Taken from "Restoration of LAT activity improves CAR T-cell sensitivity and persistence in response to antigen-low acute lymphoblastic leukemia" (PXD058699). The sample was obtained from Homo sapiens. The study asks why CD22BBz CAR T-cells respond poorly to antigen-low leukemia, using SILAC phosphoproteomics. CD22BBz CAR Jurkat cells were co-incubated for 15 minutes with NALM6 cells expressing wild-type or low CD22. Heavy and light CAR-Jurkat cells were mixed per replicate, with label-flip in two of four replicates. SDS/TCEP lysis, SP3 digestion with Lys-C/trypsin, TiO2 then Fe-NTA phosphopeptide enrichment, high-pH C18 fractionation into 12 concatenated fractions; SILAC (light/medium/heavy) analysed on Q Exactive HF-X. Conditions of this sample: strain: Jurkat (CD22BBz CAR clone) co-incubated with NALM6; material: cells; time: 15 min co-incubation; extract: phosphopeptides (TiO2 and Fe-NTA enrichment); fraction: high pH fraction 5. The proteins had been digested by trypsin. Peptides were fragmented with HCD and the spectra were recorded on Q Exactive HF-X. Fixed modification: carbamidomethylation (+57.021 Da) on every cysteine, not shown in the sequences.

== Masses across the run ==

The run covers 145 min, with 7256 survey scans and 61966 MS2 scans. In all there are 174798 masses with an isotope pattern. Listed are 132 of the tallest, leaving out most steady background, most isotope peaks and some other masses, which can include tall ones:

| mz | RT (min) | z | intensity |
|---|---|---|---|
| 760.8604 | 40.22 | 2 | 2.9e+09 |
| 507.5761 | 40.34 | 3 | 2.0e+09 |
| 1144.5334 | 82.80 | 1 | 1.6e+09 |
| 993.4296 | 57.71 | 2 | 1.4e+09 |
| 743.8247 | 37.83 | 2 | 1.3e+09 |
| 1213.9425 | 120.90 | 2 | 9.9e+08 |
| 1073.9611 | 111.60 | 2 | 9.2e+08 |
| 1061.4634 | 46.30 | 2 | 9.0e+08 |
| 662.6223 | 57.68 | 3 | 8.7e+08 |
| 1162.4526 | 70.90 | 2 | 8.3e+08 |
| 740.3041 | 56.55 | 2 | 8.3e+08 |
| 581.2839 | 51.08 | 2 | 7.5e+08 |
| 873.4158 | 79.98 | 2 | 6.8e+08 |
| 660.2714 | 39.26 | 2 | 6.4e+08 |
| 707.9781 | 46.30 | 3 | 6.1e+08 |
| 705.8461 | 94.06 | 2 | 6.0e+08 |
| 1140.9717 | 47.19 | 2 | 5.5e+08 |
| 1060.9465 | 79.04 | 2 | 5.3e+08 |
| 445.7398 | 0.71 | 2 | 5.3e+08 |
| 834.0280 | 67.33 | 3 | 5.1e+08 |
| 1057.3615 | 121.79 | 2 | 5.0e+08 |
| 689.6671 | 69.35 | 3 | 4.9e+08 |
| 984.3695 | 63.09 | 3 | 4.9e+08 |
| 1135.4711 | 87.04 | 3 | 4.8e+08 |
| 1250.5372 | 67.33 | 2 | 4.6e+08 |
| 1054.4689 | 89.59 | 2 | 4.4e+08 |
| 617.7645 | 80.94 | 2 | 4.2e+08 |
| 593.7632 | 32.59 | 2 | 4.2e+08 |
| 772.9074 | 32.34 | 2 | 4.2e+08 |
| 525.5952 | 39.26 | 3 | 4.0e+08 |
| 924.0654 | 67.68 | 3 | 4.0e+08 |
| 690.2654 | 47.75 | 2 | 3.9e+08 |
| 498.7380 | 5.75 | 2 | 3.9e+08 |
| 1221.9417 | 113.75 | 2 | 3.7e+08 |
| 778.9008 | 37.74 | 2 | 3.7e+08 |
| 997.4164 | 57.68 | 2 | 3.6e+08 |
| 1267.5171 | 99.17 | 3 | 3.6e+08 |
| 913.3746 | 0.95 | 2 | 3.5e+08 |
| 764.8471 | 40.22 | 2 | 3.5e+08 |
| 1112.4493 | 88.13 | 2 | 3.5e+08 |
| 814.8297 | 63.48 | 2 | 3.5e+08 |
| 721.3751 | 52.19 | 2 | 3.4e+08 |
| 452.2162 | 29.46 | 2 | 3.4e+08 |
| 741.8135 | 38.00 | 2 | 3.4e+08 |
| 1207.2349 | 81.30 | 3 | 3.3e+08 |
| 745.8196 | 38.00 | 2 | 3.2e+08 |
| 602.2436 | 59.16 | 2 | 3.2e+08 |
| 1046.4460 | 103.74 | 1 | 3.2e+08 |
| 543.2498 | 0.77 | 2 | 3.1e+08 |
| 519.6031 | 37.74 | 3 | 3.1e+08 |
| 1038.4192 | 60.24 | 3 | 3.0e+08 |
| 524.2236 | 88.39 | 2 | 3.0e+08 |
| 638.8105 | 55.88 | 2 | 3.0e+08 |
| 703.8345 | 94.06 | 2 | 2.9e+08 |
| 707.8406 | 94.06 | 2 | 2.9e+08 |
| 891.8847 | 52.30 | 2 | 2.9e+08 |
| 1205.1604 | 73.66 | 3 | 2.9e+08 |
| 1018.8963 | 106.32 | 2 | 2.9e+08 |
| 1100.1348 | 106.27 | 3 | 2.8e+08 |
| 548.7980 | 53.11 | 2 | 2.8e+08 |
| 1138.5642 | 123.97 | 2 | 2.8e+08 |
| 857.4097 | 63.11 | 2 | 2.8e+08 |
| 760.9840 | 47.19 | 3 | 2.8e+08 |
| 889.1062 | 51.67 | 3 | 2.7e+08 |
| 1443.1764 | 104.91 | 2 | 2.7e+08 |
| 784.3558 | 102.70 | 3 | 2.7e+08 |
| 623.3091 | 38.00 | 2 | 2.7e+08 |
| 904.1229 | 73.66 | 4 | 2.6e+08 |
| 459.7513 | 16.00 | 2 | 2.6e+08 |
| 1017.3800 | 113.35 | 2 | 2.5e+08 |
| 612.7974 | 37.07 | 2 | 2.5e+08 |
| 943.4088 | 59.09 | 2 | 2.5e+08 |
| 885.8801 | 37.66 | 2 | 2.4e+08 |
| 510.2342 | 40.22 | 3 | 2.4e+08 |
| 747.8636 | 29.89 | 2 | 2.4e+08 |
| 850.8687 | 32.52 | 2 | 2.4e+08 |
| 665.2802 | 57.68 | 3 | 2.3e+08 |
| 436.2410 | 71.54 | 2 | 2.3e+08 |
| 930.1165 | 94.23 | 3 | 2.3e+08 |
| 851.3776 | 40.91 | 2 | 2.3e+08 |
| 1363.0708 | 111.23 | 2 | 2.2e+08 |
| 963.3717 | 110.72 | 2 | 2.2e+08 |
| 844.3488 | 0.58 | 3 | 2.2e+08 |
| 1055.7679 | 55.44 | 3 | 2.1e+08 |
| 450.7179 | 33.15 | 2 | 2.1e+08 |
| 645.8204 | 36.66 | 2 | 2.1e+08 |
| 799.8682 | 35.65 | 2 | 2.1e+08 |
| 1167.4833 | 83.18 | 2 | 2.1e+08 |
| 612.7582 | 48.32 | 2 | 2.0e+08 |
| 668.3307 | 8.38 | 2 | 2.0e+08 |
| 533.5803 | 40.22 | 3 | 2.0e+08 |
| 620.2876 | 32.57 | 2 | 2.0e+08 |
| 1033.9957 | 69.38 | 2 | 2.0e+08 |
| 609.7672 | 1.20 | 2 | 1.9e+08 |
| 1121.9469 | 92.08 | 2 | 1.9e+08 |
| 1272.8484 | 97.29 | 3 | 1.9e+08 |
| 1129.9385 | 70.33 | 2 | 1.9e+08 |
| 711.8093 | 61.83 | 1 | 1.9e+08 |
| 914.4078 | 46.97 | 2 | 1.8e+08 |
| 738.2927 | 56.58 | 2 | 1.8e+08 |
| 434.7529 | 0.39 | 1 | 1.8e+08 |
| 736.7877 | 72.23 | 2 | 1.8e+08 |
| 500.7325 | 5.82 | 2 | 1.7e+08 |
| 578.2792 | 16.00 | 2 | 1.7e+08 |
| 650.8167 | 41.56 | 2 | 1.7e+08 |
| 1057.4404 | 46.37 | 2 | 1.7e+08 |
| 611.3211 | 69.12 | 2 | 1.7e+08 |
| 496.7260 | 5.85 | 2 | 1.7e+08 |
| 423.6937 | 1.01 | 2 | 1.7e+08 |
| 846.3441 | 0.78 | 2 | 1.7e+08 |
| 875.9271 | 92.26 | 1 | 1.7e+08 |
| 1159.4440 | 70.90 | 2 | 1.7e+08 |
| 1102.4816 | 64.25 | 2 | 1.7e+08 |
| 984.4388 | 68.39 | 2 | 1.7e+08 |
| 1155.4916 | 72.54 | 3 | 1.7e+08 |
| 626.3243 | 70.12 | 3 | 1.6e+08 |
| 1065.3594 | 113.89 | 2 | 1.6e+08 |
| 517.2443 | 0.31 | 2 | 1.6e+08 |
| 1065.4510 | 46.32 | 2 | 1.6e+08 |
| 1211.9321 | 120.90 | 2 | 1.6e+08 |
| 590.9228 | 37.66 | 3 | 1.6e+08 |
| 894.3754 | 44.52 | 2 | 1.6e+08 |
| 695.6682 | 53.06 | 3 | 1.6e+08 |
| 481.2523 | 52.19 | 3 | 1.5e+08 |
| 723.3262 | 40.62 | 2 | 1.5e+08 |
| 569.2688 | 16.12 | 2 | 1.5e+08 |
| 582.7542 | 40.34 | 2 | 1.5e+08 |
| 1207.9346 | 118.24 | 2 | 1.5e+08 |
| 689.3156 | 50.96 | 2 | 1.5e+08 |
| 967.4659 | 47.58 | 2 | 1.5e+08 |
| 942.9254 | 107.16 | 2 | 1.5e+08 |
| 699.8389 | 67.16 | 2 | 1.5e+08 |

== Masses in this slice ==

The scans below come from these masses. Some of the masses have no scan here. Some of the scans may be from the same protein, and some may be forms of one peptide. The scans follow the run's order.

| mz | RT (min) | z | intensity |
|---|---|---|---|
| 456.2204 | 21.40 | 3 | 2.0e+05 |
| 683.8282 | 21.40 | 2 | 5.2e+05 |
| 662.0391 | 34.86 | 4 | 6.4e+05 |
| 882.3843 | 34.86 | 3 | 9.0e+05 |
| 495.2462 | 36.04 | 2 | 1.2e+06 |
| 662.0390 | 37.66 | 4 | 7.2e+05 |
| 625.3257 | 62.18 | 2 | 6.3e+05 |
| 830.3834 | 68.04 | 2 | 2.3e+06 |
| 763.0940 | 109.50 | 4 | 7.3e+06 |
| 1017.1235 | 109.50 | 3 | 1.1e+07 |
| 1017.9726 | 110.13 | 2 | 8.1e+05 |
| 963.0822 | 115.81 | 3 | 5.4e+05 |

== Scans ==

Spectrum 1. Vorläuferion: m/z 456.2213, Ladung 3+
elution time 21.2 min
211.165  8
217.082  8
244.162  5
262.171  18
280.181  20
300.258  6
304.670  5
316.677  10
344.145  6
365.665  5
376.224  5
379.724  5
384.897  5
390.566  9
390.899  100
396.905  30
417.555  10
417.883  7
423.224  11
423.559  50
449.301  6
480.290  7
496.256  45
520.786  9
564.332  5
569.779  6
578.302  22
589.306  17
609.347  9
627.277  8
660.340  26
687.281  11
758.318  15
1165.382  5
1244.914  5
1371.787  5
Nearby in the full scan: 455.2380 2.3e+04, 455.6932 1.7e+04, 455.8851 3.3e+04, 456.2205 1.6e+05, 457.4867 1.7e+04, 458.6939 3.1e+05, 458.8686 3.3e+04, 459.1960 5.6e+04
Proposed sequence: IDR[Label:13C(6)]T[Phospho]DAISEEK[Label:2H(4)] [0.99]
Protein: Small COPII coat GTPase SAR1A (SAR1A, Q9NR31)
Interpreted peaks: 217.082 [internal-SE], 262.171 [y2-H2O], 280.181 [y2], 344.145 [b5++], 423.559 [p-H3PO4+++], 496.256 [y4], 520.786 [y9-H3PO4++], 569.779 [y9++], 578.302 [y10-H3PO4++], 589.306 [b5-H3PO4], 660.340 [b6-H3PO4], 687.281 [b5], 758.318 [b6]

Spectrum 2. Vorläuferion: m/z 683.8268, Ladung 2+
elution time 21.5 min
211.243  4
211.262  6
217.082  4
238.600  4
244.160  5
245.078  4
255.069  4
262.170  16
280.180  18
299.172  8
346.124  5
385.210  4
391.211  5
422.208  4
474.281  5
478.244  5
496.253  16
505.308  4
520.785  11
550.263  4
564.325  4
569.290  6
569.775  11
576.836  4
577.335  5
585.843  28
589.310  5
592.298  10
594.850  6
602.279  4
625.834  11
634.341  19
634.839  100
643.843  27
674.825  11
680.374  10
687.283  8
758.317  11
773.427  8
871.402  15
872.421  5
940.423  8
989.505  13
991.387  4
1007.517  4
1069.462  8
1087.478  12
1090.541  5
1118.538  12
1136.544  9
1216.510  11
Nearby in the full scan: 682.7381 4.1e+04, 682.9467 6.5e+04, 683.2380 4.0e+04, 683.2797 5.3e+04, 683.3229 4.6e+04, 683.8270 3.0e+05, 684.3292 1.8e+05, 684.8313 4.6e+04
Same neutral mass as scan 1, at another charge and at about the same time. Shared peaks include scan 1's b5, b6, y2, y4 and y9++.
Proposed sequence: IDR[Label:13C(6)]T[Phospho]DAISEEK[Label:2H(4)] [0.99]
Protein: Small COPII coat GTPase SAR1A (SAR1A, Q9NR31)
Interpreted peaks: 217.082 [internal-SE], 262.170 [y2-H2O], 280.180 [y2], 346.124 [internal-SEE], 391.211 [y3-H2O], 474.281 [b4-H3PO4], 478.244 [y4-H2O], 496.253 [y4], 520.785 [y9-H3PO4++], 569.775 [y9++], 589.310 [b5-H3PO4], 634.839 [p-H3PO4++], 674.825 [p-H2O++], 680.374 [y6], 687.283 [b5], 758.317 [b6], 773.427 [b7-H3PO4], 871.402 [b7], 940.423 [b8-H2O], 989.505 [b9-H3PO4], 1069.462 [b9-H2O], 1087.478 [b9], 1118.538 [b10-H3PO4], 1216.510 [b10]

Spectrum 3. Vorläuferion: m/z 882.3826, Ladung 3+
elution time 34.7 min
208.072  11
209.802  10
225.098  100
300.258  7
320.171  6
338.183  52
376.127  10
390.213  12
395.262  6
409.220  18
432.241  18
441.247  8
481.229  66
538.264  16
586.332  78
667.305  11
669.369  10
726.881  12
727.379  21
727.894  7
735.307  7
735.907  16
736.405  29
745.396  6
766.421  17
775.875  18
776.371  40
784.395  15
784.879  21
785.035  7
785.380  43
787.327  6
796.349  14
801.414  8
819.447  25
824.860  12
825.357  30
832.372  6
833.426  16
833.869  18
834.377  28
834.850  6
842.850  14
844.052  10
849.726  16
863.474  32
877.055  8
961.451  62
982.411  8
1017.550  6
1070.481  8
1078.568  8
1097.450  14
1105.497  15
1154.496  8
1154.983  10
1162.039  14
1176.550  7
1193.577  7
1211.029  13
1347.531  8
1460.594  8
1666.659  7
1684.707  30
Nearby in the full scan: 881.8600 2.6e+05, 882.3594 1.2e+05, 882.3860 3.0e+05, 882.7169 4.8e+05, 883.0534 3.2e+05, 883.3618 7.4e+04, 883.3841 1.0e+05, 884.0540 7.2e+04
Proposed sequence: SHLAEEEGEDKEDSQPPT[Phospho]PVSQR [0.99]
Protein: Zinc finger protein ubi-d4 (DPF2, Q92785)
Interpreted peaks: 225.098 [b2], 320.171 [b3-H2O], 338.183 [b3], 376.127 [internal-PPT[Phospho]], 390.213 [y3], 409.220 [b4], 432.241 [y8-H3PO4++], 481.229 [y8++], 538.264 [b5], 586.332 [y5], 667.305 [b6], 669.369 [y6-H3PO4], 735.307 [b13++], 766.421 [y7-H3PO4], 796.349 [b7], 832.372 [y14++], 842.850 [b15++], 849.726 [p-H3PO4+++], 863.474 [y8-H3PO4], 961.451 [y8], 982.411 [b9], 1078.568 [y10-H3PO4], 1097.450 [b10], 1105.497 [y20-H3PO4++], 1154.496 [y20++], 1162.039 [y21-H3PO4++], 1176.550 [y10], 1211.029 [y21++], 1684.707 [b15]

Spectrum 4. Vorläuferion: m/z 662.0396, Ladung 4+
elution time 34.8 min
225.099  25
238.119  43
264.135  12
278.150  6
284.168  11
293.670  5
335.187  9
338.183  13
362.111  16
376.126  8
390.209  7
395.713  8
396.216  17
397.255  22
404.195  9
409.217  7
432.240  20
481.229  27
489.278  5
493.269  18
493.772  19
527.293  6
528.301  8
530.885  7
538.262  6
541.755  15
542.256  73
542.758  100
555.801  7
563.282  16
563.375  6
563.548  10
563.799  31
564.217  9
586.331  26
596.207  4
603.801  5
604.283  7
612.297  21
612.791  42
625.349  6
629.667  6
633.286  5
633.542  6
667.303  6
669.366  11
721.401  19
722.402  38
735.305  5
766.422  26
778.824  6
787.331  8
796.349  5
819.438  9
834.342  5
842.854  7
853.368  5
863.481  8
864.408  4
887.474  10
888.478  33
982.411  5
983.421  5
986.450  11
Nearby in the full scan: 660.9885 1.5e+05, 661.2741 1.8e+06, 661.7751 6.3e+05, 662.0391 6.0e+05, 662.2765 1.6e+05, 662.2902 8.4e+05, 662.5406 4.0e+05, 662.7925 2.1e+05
The same neutral mass as scan 3, in a different charge state and at about the same time. Recurring here: that scan's b6, b7, b9, b13++, b15++, y3, y5 and y8++.
Proposed sequence: SHLAEEEGEDKEDSQPPT[Phospho]PVSQR [0.99]
Protein: Zinc finger protein ubi-d4 (DPF2, Q92785)
Interpreted peaks: 225.099 [b2], 293.670 [y5++], 335.187 [y6-H3PO4++], 338.183 [b3], 376.126 [internal-PPT[Phospho]], 390.209 [y3], 409.217 [b4], 432.240 [y8-H3PO4++], 481.229 [y8++], 489.278 [y4], 538.262 [b5], 586.331 [y5], 667.303 [b6], 669.366 [y6-H3PO4], 735.305 [b13++], 766.422 [y7-H3PO4], 778.824 [b14++], 796.349 [b7], 834.342 [b15-NH3++], 842.854 [b15++], 853.368 [b8], 863.481 [y8-H3PO4], 864.408 [y7], 982.411 [b9], 983.421 [b9 iso1]

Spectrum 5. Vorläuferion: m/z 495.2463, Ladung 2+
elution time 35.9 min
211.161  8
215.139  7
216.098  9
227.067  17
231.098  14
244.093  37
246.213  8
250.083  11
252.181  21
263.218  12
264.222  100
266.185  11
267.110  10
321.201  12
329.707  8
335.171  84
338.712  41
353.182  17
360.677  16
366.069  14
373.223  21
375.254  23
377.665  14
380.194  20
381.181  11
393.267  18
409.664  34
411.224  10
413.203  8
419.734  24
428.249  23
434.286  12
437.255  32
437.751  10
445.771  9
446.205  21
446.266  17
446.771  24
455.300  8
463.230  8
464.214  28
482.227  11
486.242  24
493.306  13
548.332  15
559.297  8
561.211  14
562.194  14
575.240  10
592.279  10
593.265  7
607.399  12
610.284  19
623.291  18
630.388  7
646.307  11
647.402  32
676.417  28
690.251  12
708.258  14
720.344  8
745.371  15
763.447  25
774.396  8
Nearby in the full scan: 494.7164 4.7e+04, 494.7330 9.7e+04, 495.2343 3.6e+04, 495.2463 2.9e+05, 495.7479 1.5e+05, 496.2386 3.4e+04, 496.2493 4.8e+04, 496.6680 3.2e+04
Proposed sequence: QSS[Phospho]LTEIK[Label:2H(4)] [0.95]
Protein: Zinc finger-containing ubiquitin peptidase 1 (ZUP1, Q96AP4)
Interpreted peaks: 216.098 [b2], 246.213 [y2-H2O], 264.222 [y2], 338.712 [y6-H3PO4++], 366.069 [b3-NH3], 375.254 [y3-H2O], 393.267 [y3], 486.242 [p-H2O++], 607.399 [y5], 676.417 [y6-H3PO4], 708.258 [b6-H2O], 763.447 [y7-H3PO4], 774.396 [y6]

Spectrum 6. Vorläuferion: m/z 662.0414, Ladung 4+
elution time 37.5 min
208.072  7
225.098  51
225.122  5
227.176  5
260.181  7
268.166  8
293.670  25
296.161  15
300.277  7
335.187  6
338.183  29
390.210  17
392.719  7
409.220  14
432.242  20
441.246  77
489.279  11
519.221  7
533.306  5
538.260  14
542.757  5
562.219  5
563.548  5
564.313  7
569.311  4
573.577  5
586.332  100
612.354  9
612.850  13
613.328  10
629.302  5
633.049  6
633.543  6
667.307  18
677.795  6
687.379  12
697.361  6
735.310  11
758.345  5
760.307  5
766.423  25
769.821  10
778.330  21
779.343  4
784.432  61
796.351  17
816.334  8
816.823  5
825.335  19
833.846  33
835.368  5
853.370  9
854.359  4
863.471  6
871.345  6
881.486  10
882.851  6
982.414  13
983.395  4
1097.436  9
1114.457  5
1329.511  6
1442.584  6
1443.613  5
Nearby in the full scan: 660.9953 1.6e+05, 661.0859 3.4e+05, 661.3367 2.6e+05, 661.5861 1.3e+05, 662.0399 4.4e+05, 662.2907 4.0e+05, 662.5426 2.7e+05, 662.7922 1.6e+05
Same precursor as scan 4, but 3 min later. A modification may sit on another residue here, which would move the fragments between the two sites. Recurring here: scan 4's b7, b8, b9, b13++, y3, y4, y5 and y5++.
Proposed sequence: SHLAEEEGEDKEDS[Phospho]QPPTPVSQR [0.99]
Protein: Zinc finger protein ubi-d4 (DPF2, Q92785)
Interpreted peaks: 225.098 [b2], 293.670 [y5++], 296.161 [internal-PPT], 335.187 [y6-H2O++], 338.183 [b3], 390.210 [y3], 392.719 [y7++], 409.220 [b4], 432.242 [y8-H2O++], 441.246 [y8++], 489.279 [y4], 538.260 [b5], 569.311 [y5-NH3], 586.332 [y5], 667.307 [b6], 677.795 [b12++], 687.379 [y6], 735.310 [b13++], 766.423 [y7-H2O], 769.821 [b14-H3PO4++], 784.432 [y7], 796.351 [b7], 833.846 [b15-H3PO4++], 853.370 [b8], 863.471 [y8-H2O], 881.486 [y8], 982.414 [b9], 1097.436 [b10]

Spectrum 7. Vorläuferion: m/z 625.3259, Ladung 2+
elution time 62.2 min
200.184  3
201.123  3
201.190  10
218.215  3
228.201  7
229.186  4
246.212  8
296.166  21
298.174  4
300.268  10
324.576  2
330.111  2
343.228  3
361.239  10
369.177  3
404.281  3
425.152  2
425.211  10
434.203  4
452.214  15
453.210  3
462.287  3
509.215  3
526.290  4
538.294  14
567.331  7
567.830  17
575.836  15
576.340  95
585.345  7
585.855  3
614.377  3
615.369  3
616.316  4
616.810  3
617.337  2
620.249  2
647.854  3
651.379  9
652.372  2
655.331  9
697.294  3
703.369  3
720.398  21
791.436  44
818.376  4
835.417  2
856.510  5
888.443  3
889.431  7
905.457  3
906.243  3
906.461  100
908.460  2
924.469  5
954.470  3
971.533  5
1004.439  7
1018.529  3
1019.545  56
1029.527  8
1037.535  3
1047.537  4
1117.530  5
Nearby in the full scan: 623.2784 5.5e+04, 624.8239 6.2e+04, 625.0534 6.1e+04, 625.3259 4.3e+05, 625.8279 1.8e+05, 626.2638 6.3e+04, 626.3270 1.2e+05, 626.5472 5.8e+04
Proposed sequence: K[Label:2H(4)]LDAS[Phospho]ILEDR[Label:13C(6)] [0.99]
Protein: Zinc finger protein ubi-d4 (DPF2, Q92785)
Interpreted peaks: 218.215 [a2], 228.201 [b2-H2O], 229.186 [b2-NH3], 246.212 [b2], 296.166 [y2], 343.228 [b3-H2O], 361.239 [b3], 425.211 [y3], 538.294 [y4], 576.340 [p-H3PO4++], 614.377 [b6-H3PO4], 616.316 [p-H2O++], 616.810 [p-NH3++], 651.379 [y5], 720.398 [y6-H3PO4], 791.436 [y7-H3PO4], 818.376 [y6], 856.510 [b8-H3PO4], 906.461 [y8-H3PO4], 971.533 [b9-H3PO4], 1004.439 [y8], 1019.545 [y9-H3PO4], 1117.530 [y9]

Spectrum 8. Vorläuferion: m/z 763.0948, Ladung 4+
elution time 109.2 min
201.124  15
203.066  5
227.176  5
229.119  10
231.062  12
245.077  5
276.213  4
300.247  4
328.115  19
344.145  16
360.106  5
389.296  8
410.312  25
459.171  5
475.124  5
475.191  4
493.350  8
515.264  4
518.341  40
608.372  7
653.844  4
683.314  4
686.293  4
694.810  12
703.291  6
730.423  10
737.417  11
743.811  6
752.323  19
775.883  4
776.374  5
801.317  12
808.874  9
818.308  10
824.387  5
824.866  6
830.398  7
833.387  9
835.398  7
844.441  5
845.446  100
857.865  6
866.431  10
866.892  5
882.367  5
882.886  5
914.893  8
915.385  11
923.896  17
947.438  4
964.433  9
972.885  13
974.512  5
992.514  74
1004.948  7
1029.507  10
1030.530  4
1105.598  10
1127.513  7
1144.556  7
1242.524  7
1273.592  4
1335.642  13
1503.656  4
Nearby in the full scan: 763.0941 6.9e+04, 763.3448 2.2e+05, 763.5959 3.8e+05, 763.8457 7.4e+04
Proposed sequence: R[Label:13C(6)]ILEPDDFLDDLDDEDYEEDT[Phospho]PK[Label:2H(4)]R[Label:13C(6)] [0.99]
Protein: Zinc finger protein ubi-d4 (DPF2, Q92785)
Interpreted peaks: 201.124 [internal-LD-CO], 203.066 [internal-DD-CO], 227.176 [internal-IL], 229.119 [internal-LD], 231.062 [internal-DD], 245.077 [internal-DE], 276.213 [b2], 328.115 [internal-PDD], 344.145 [internal-LDD], 360.106 [internal-DDE], 389.296 [b3], 410.312 [y3], 459.171 [internal-DDLD], 493.350 [y4-H3PO4], 515.264 [y8-H3PO4++], 518.341 [b4], 608.372 [y5-H3PO4], 686.293 [y10++], 694.810 [y11-H3PO4++], 703.291 [internal-PDDFLD], 730.423 [b6], 737.417 [y6-H3PO4], 743.811 [y11++], 752.323 [y12-H3PO4++], 801.317 [y12++], 808.874 [y13-H3PO4++], 835.398 [y6], 845.446 [b7], 857.865 [y13++], 915.385 [y14++], 923.896 [y15-H3PO4++], 964.433 [y7], 972.885 [y15++], 974.512 [b8-H2O], 992.514 [b8], 1029.507 [y8-H3PO4], 1105.598 [b9], 1127.513 [y8], 1144.556 [y9-H3PO4], 1242.524 [y9], 1273.592 [y10-H3PO4], 1335.642 [b11], 1503.656 [y12-H3PO4]

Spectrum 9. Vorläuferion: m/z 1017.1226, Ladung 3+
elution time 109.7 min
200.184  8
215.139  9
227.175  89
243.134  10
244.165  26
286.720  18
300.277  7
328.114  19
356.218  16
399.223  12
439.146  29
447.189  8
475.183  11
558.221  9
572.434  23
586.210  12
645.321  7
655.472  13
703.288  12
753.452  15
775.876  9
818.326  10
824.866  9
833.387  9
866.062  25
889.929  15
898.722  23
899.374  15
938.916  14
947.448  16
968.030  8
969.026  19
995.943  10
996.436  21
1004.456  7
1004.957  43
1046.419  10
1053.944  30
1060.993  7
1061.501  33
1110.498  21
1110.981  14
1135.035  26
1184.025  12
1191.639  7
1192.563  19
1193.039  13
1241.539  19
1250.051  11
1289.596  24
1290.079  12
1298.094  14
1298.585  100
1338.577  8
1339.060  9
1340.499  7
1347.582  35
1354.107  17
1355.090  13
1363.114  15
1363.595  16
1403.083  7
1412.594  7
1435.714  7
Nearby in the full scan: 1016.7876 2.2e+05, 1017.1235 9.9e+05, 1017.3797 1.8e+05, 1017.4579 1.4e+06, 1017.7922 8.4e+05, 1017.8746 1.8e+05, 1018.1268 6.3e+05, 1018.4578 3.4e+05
Proposed sequence: ILEPDDFLDDLDDEDYEEDT[Phospho]PK[Label:2H(4)]R[Label:13C(6)]R[Label:13C(6)] [0.99]
Protein: Zinc finger protein ubi-d4 (DPF2, Q92785)
Interpreted peaks: 215.139 [internal-LE-CO], 227.175 [b2], 243.134 [internal-LE], 286.720 [y4++], 328.114 [internal-PDD], 356.218 [b3], 475.183 [internal-PDDF], 572.434 [y4], 645.321 [y9++], 655.472 [y5-H3PO4], 753.452 [y5], 775.876 [y12-H3PO4++], 824.866 [y12++], 833.387 [y13-H3PO4++], 889.929 [y14-H3PO4++], 898.722 [y21+++], 938.916 [y14++], 947.448 [y15-H3PO4++], 996.436 [y15++], 1004.957 [y16-H3PO4++], 1053.944 [y16++], 1061.501 [y17-H3PO4++], 1110.498 [y17++], 1135.035 [y18-H3PO4++], 1184.025 [y18++], 1191.639 [y9-H3PO4], 1192.563 [y19-H3PO4++], 1241.539 [y19++], 1250.051 [y20-H3PO4++], 1298.585 [y21-H3PO4++], 1338.577 [y21-H2O++], 1339.060 [y21-NH3++], 1347.582 [y21++], 1363.114 [y22-H3PO4++], 1403.083 [y22-H2O++], 1435.714 [y11-H3PO4]

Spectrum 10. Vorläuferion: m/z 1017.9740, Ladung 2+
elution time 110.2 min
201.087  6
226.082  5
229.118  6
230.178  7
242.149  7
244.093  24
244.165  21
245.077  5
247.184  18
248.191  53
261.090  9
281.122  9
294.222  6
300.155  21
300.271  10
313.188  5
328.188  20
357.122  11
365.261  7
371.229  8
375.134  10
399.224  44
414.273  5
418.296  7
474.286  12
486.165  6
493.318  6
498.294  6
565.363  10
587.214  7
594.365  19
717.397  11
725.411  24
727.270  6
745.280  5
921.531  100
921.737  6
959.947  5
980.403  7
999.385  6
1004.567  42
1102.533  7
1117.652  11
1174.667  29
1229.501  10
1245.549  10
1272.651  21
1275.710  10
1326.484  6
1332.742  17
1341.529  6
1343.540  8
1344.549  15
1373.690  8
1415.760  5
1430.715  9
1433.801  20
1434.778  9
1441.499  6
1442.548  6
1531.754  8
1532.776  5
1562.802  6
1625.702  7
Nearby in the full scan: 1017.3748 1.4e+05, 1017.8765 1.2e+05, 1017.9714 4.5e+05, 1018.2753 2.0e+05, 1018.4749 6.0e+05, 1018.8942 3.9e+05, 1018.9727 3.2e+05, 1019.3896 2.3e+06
Proposed sequence: ENMETGTGLT[Phospho]PVMTQALR[Label:13C(6)] [0.99]
Protein: Proline-rich protein 11 (PRR11, Q96HE9)
Interpreted peaks: 226.082 [b2-H2O], 244.093 [b2], 261.090 [internal-ME], 294.222 [y2], 313.188 [internal-QAL], 357.122 [b3-H2O], 365.261 [y3], 375.134 [b3], 486.165 [b4-H2O], 493.318 [y4], 587.214 [b5-H2O], 594.365 [y5], 717.397 [y14-H3PO4++], 725.411 [y6], 745.280 [b7-H2O], 921.531 [y8], 1004.567 [y9-H3PO4], 1102.533 [y9], 1117.652 [y10-H3PO4], 1174.667 [y11-H3PO4], 1272.651 [y11], 1275.710 [y12-H3PO4], 1332.742 [y13-H3PO4], 1373.690 [y12], 1430.715 [y13], 1433.801 [y14-H3PO4], 1531.754 [y14], 1562.802 [y15-H3PO4]

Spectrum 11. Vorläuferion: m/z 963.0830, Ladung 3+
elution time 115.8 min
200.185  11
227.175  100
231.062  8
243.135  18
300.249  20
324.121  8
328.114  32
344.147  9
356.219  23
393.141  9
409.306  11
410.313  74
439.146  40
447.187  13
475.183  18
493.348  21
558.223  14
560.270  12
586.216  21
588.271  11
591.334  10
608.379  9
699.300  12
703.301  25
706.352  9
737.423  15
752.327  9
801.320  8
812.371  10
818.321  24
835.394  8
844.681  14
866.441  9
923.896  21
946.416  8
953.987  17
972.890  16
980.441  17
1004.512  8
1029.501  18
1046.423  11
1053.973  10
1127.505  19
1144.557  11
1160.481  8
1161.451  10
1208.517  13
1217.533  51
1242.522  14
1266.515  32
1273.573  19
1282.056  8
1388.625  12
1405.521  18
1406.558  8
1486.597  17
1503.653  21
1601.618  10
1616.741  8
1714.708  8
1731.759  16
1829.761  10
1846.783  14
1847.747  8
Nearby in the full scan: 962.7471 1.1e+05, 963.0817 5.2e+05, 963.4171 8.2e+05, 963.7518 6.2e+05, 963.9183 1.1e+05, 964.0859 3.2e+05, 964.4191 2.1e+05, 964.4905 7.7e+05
Against scan 9, the neutral mass is about 162.12 Da lighter. Recurring here: scan 9's b2 and b3. Moved by the same mass, divided by the ion's charge: that scan's y4 to 410.313 (y3 here), y5 to 591.334 (y4 here), y16++ to 972.890 (y15++ here), y19++ to 1160.481 (y18++ here), y21++ to 1266.515 (y20++ here).
Proposed sequence: ILEPDDFLDDLDDEDYEEDT[Phospho]PK[Label:2H(4)]R[Label:13C(6)] [0.99]
Protein: Zinc finger protein ubi-d4 (DPF2, Q92785)
Interpreted peaks: 227.175 [b2], 231.062 [internal-DD], 243.135 [internal-LE], 328.114 [internal-PDD], 344.147 [internal-LDD], 356.219 [b3], 410.313 [y3], 475.183 [internal-PDDF], 493.348 [y4-H3PO4], 588.271 [internal-PDDFL], 591.334 [y4], 608.379 [y5-H3PO4], 706.352 [y5], 737.423 [y6-H3PO4], 752.327 [y12-H3PO4++], 801.320 [y12++], 812.371 [b7-H2O], 835.394 [y6], 844.681 [y20+++], 923.896 [y15-H3PO4++], 946.416 [y7-H2O], 972.890 [y15++], 980.441 [y16-H3PO4++], 1053.973 [y17-H3PO4++], 1127.505 [y8], 1144.557 [y9-H3PO4], 1160.481 [y18++], 1217.533 [y20-H3PO4++], 1242.522 [y9], 1266.515 [y20++], 1273.573 [y10-H3PO4], 1282.056 [y21-H3PO4++], 1388.625 [y11-H3PO4], 1486.597 [y11], 1503.653 [y12-H3PO4], 1601.618 [y12], 1616.741 [y13-H3PO4], 1714.708 [y13], 1731.759 [y14-H3PO4], 1829.761 [y14], 1846.783 [y15-H3PO4]

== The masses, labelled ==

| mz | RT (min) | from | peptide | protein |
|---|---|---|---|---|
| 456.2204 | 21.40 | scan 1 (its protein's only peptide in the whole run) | IDR[Label:13C(6)]T[Phospho]DAISEEK[Label:2H(4)] | SAR1A (rests on one peptide) |
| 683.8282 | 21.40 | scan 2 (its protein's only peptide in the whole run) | IDR[Label:13C(6)]T[Phospho]DAISEEK[Label:2H(4)] | SAR1A (rests on one peptide) |
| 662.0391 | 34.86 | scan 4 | SHLAEEEGEDKEDSQPPT[Phospho]PVSQR | DPF2 |
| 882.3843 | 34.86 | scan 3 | SHLAEEEGEDKEDSQPPT[Phospho]PVSQR | DPF2 |
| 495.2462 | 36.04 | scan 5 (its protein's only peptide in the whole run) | QSS[Phospho]LTEIK[Label:2H(4)] | ZUP1 (rests on one peptide) |
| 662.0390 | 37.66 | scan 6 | SHLAEEEGEDKEDS[Phospho]QPPTPVSQR | DPF2 |
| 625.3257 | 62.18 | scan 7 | K[Label:2H(4)]LDAS[Phospho]ILEDR[Label:13C(6)] | DPF2 |
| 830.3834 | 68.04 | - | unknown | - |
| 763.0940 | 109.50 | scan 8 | R[Label:13C(6)]ILEPDDFLDDLDDEDYEEDT[Phospho]PK[Label:2H(4)]R[Label:13C(6)] | DPF2 |
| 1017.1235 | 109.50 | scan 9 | ILEPDDFLDDLDDEDYEEDT[Phospho]PK[Label:2H(4)]R[Label:13C(6)]R[Label:13C(6)] | DPF2 |
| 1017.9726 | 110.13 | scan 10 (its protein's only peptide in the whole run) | ENMETGTGLT[Phospho]PVMTQALR[Label:13C(6)] | PRR11 (rests on one peptide) |
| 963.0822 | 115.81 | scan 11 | ILEPDDFLDDLDDEDYEEDT[Phospho]PK[Label:2H(4)]R[Label:13C(6)] | DPF2 |

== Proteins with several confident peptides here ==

- Scans 3, 4, 6, 7, 8, 9 and 11: 5 peptides of Zinc finger protein ubi-d4 (DPF2, Q92785). These scans cover residues 156-180, 196-205 and 231-253 of its 391 residues.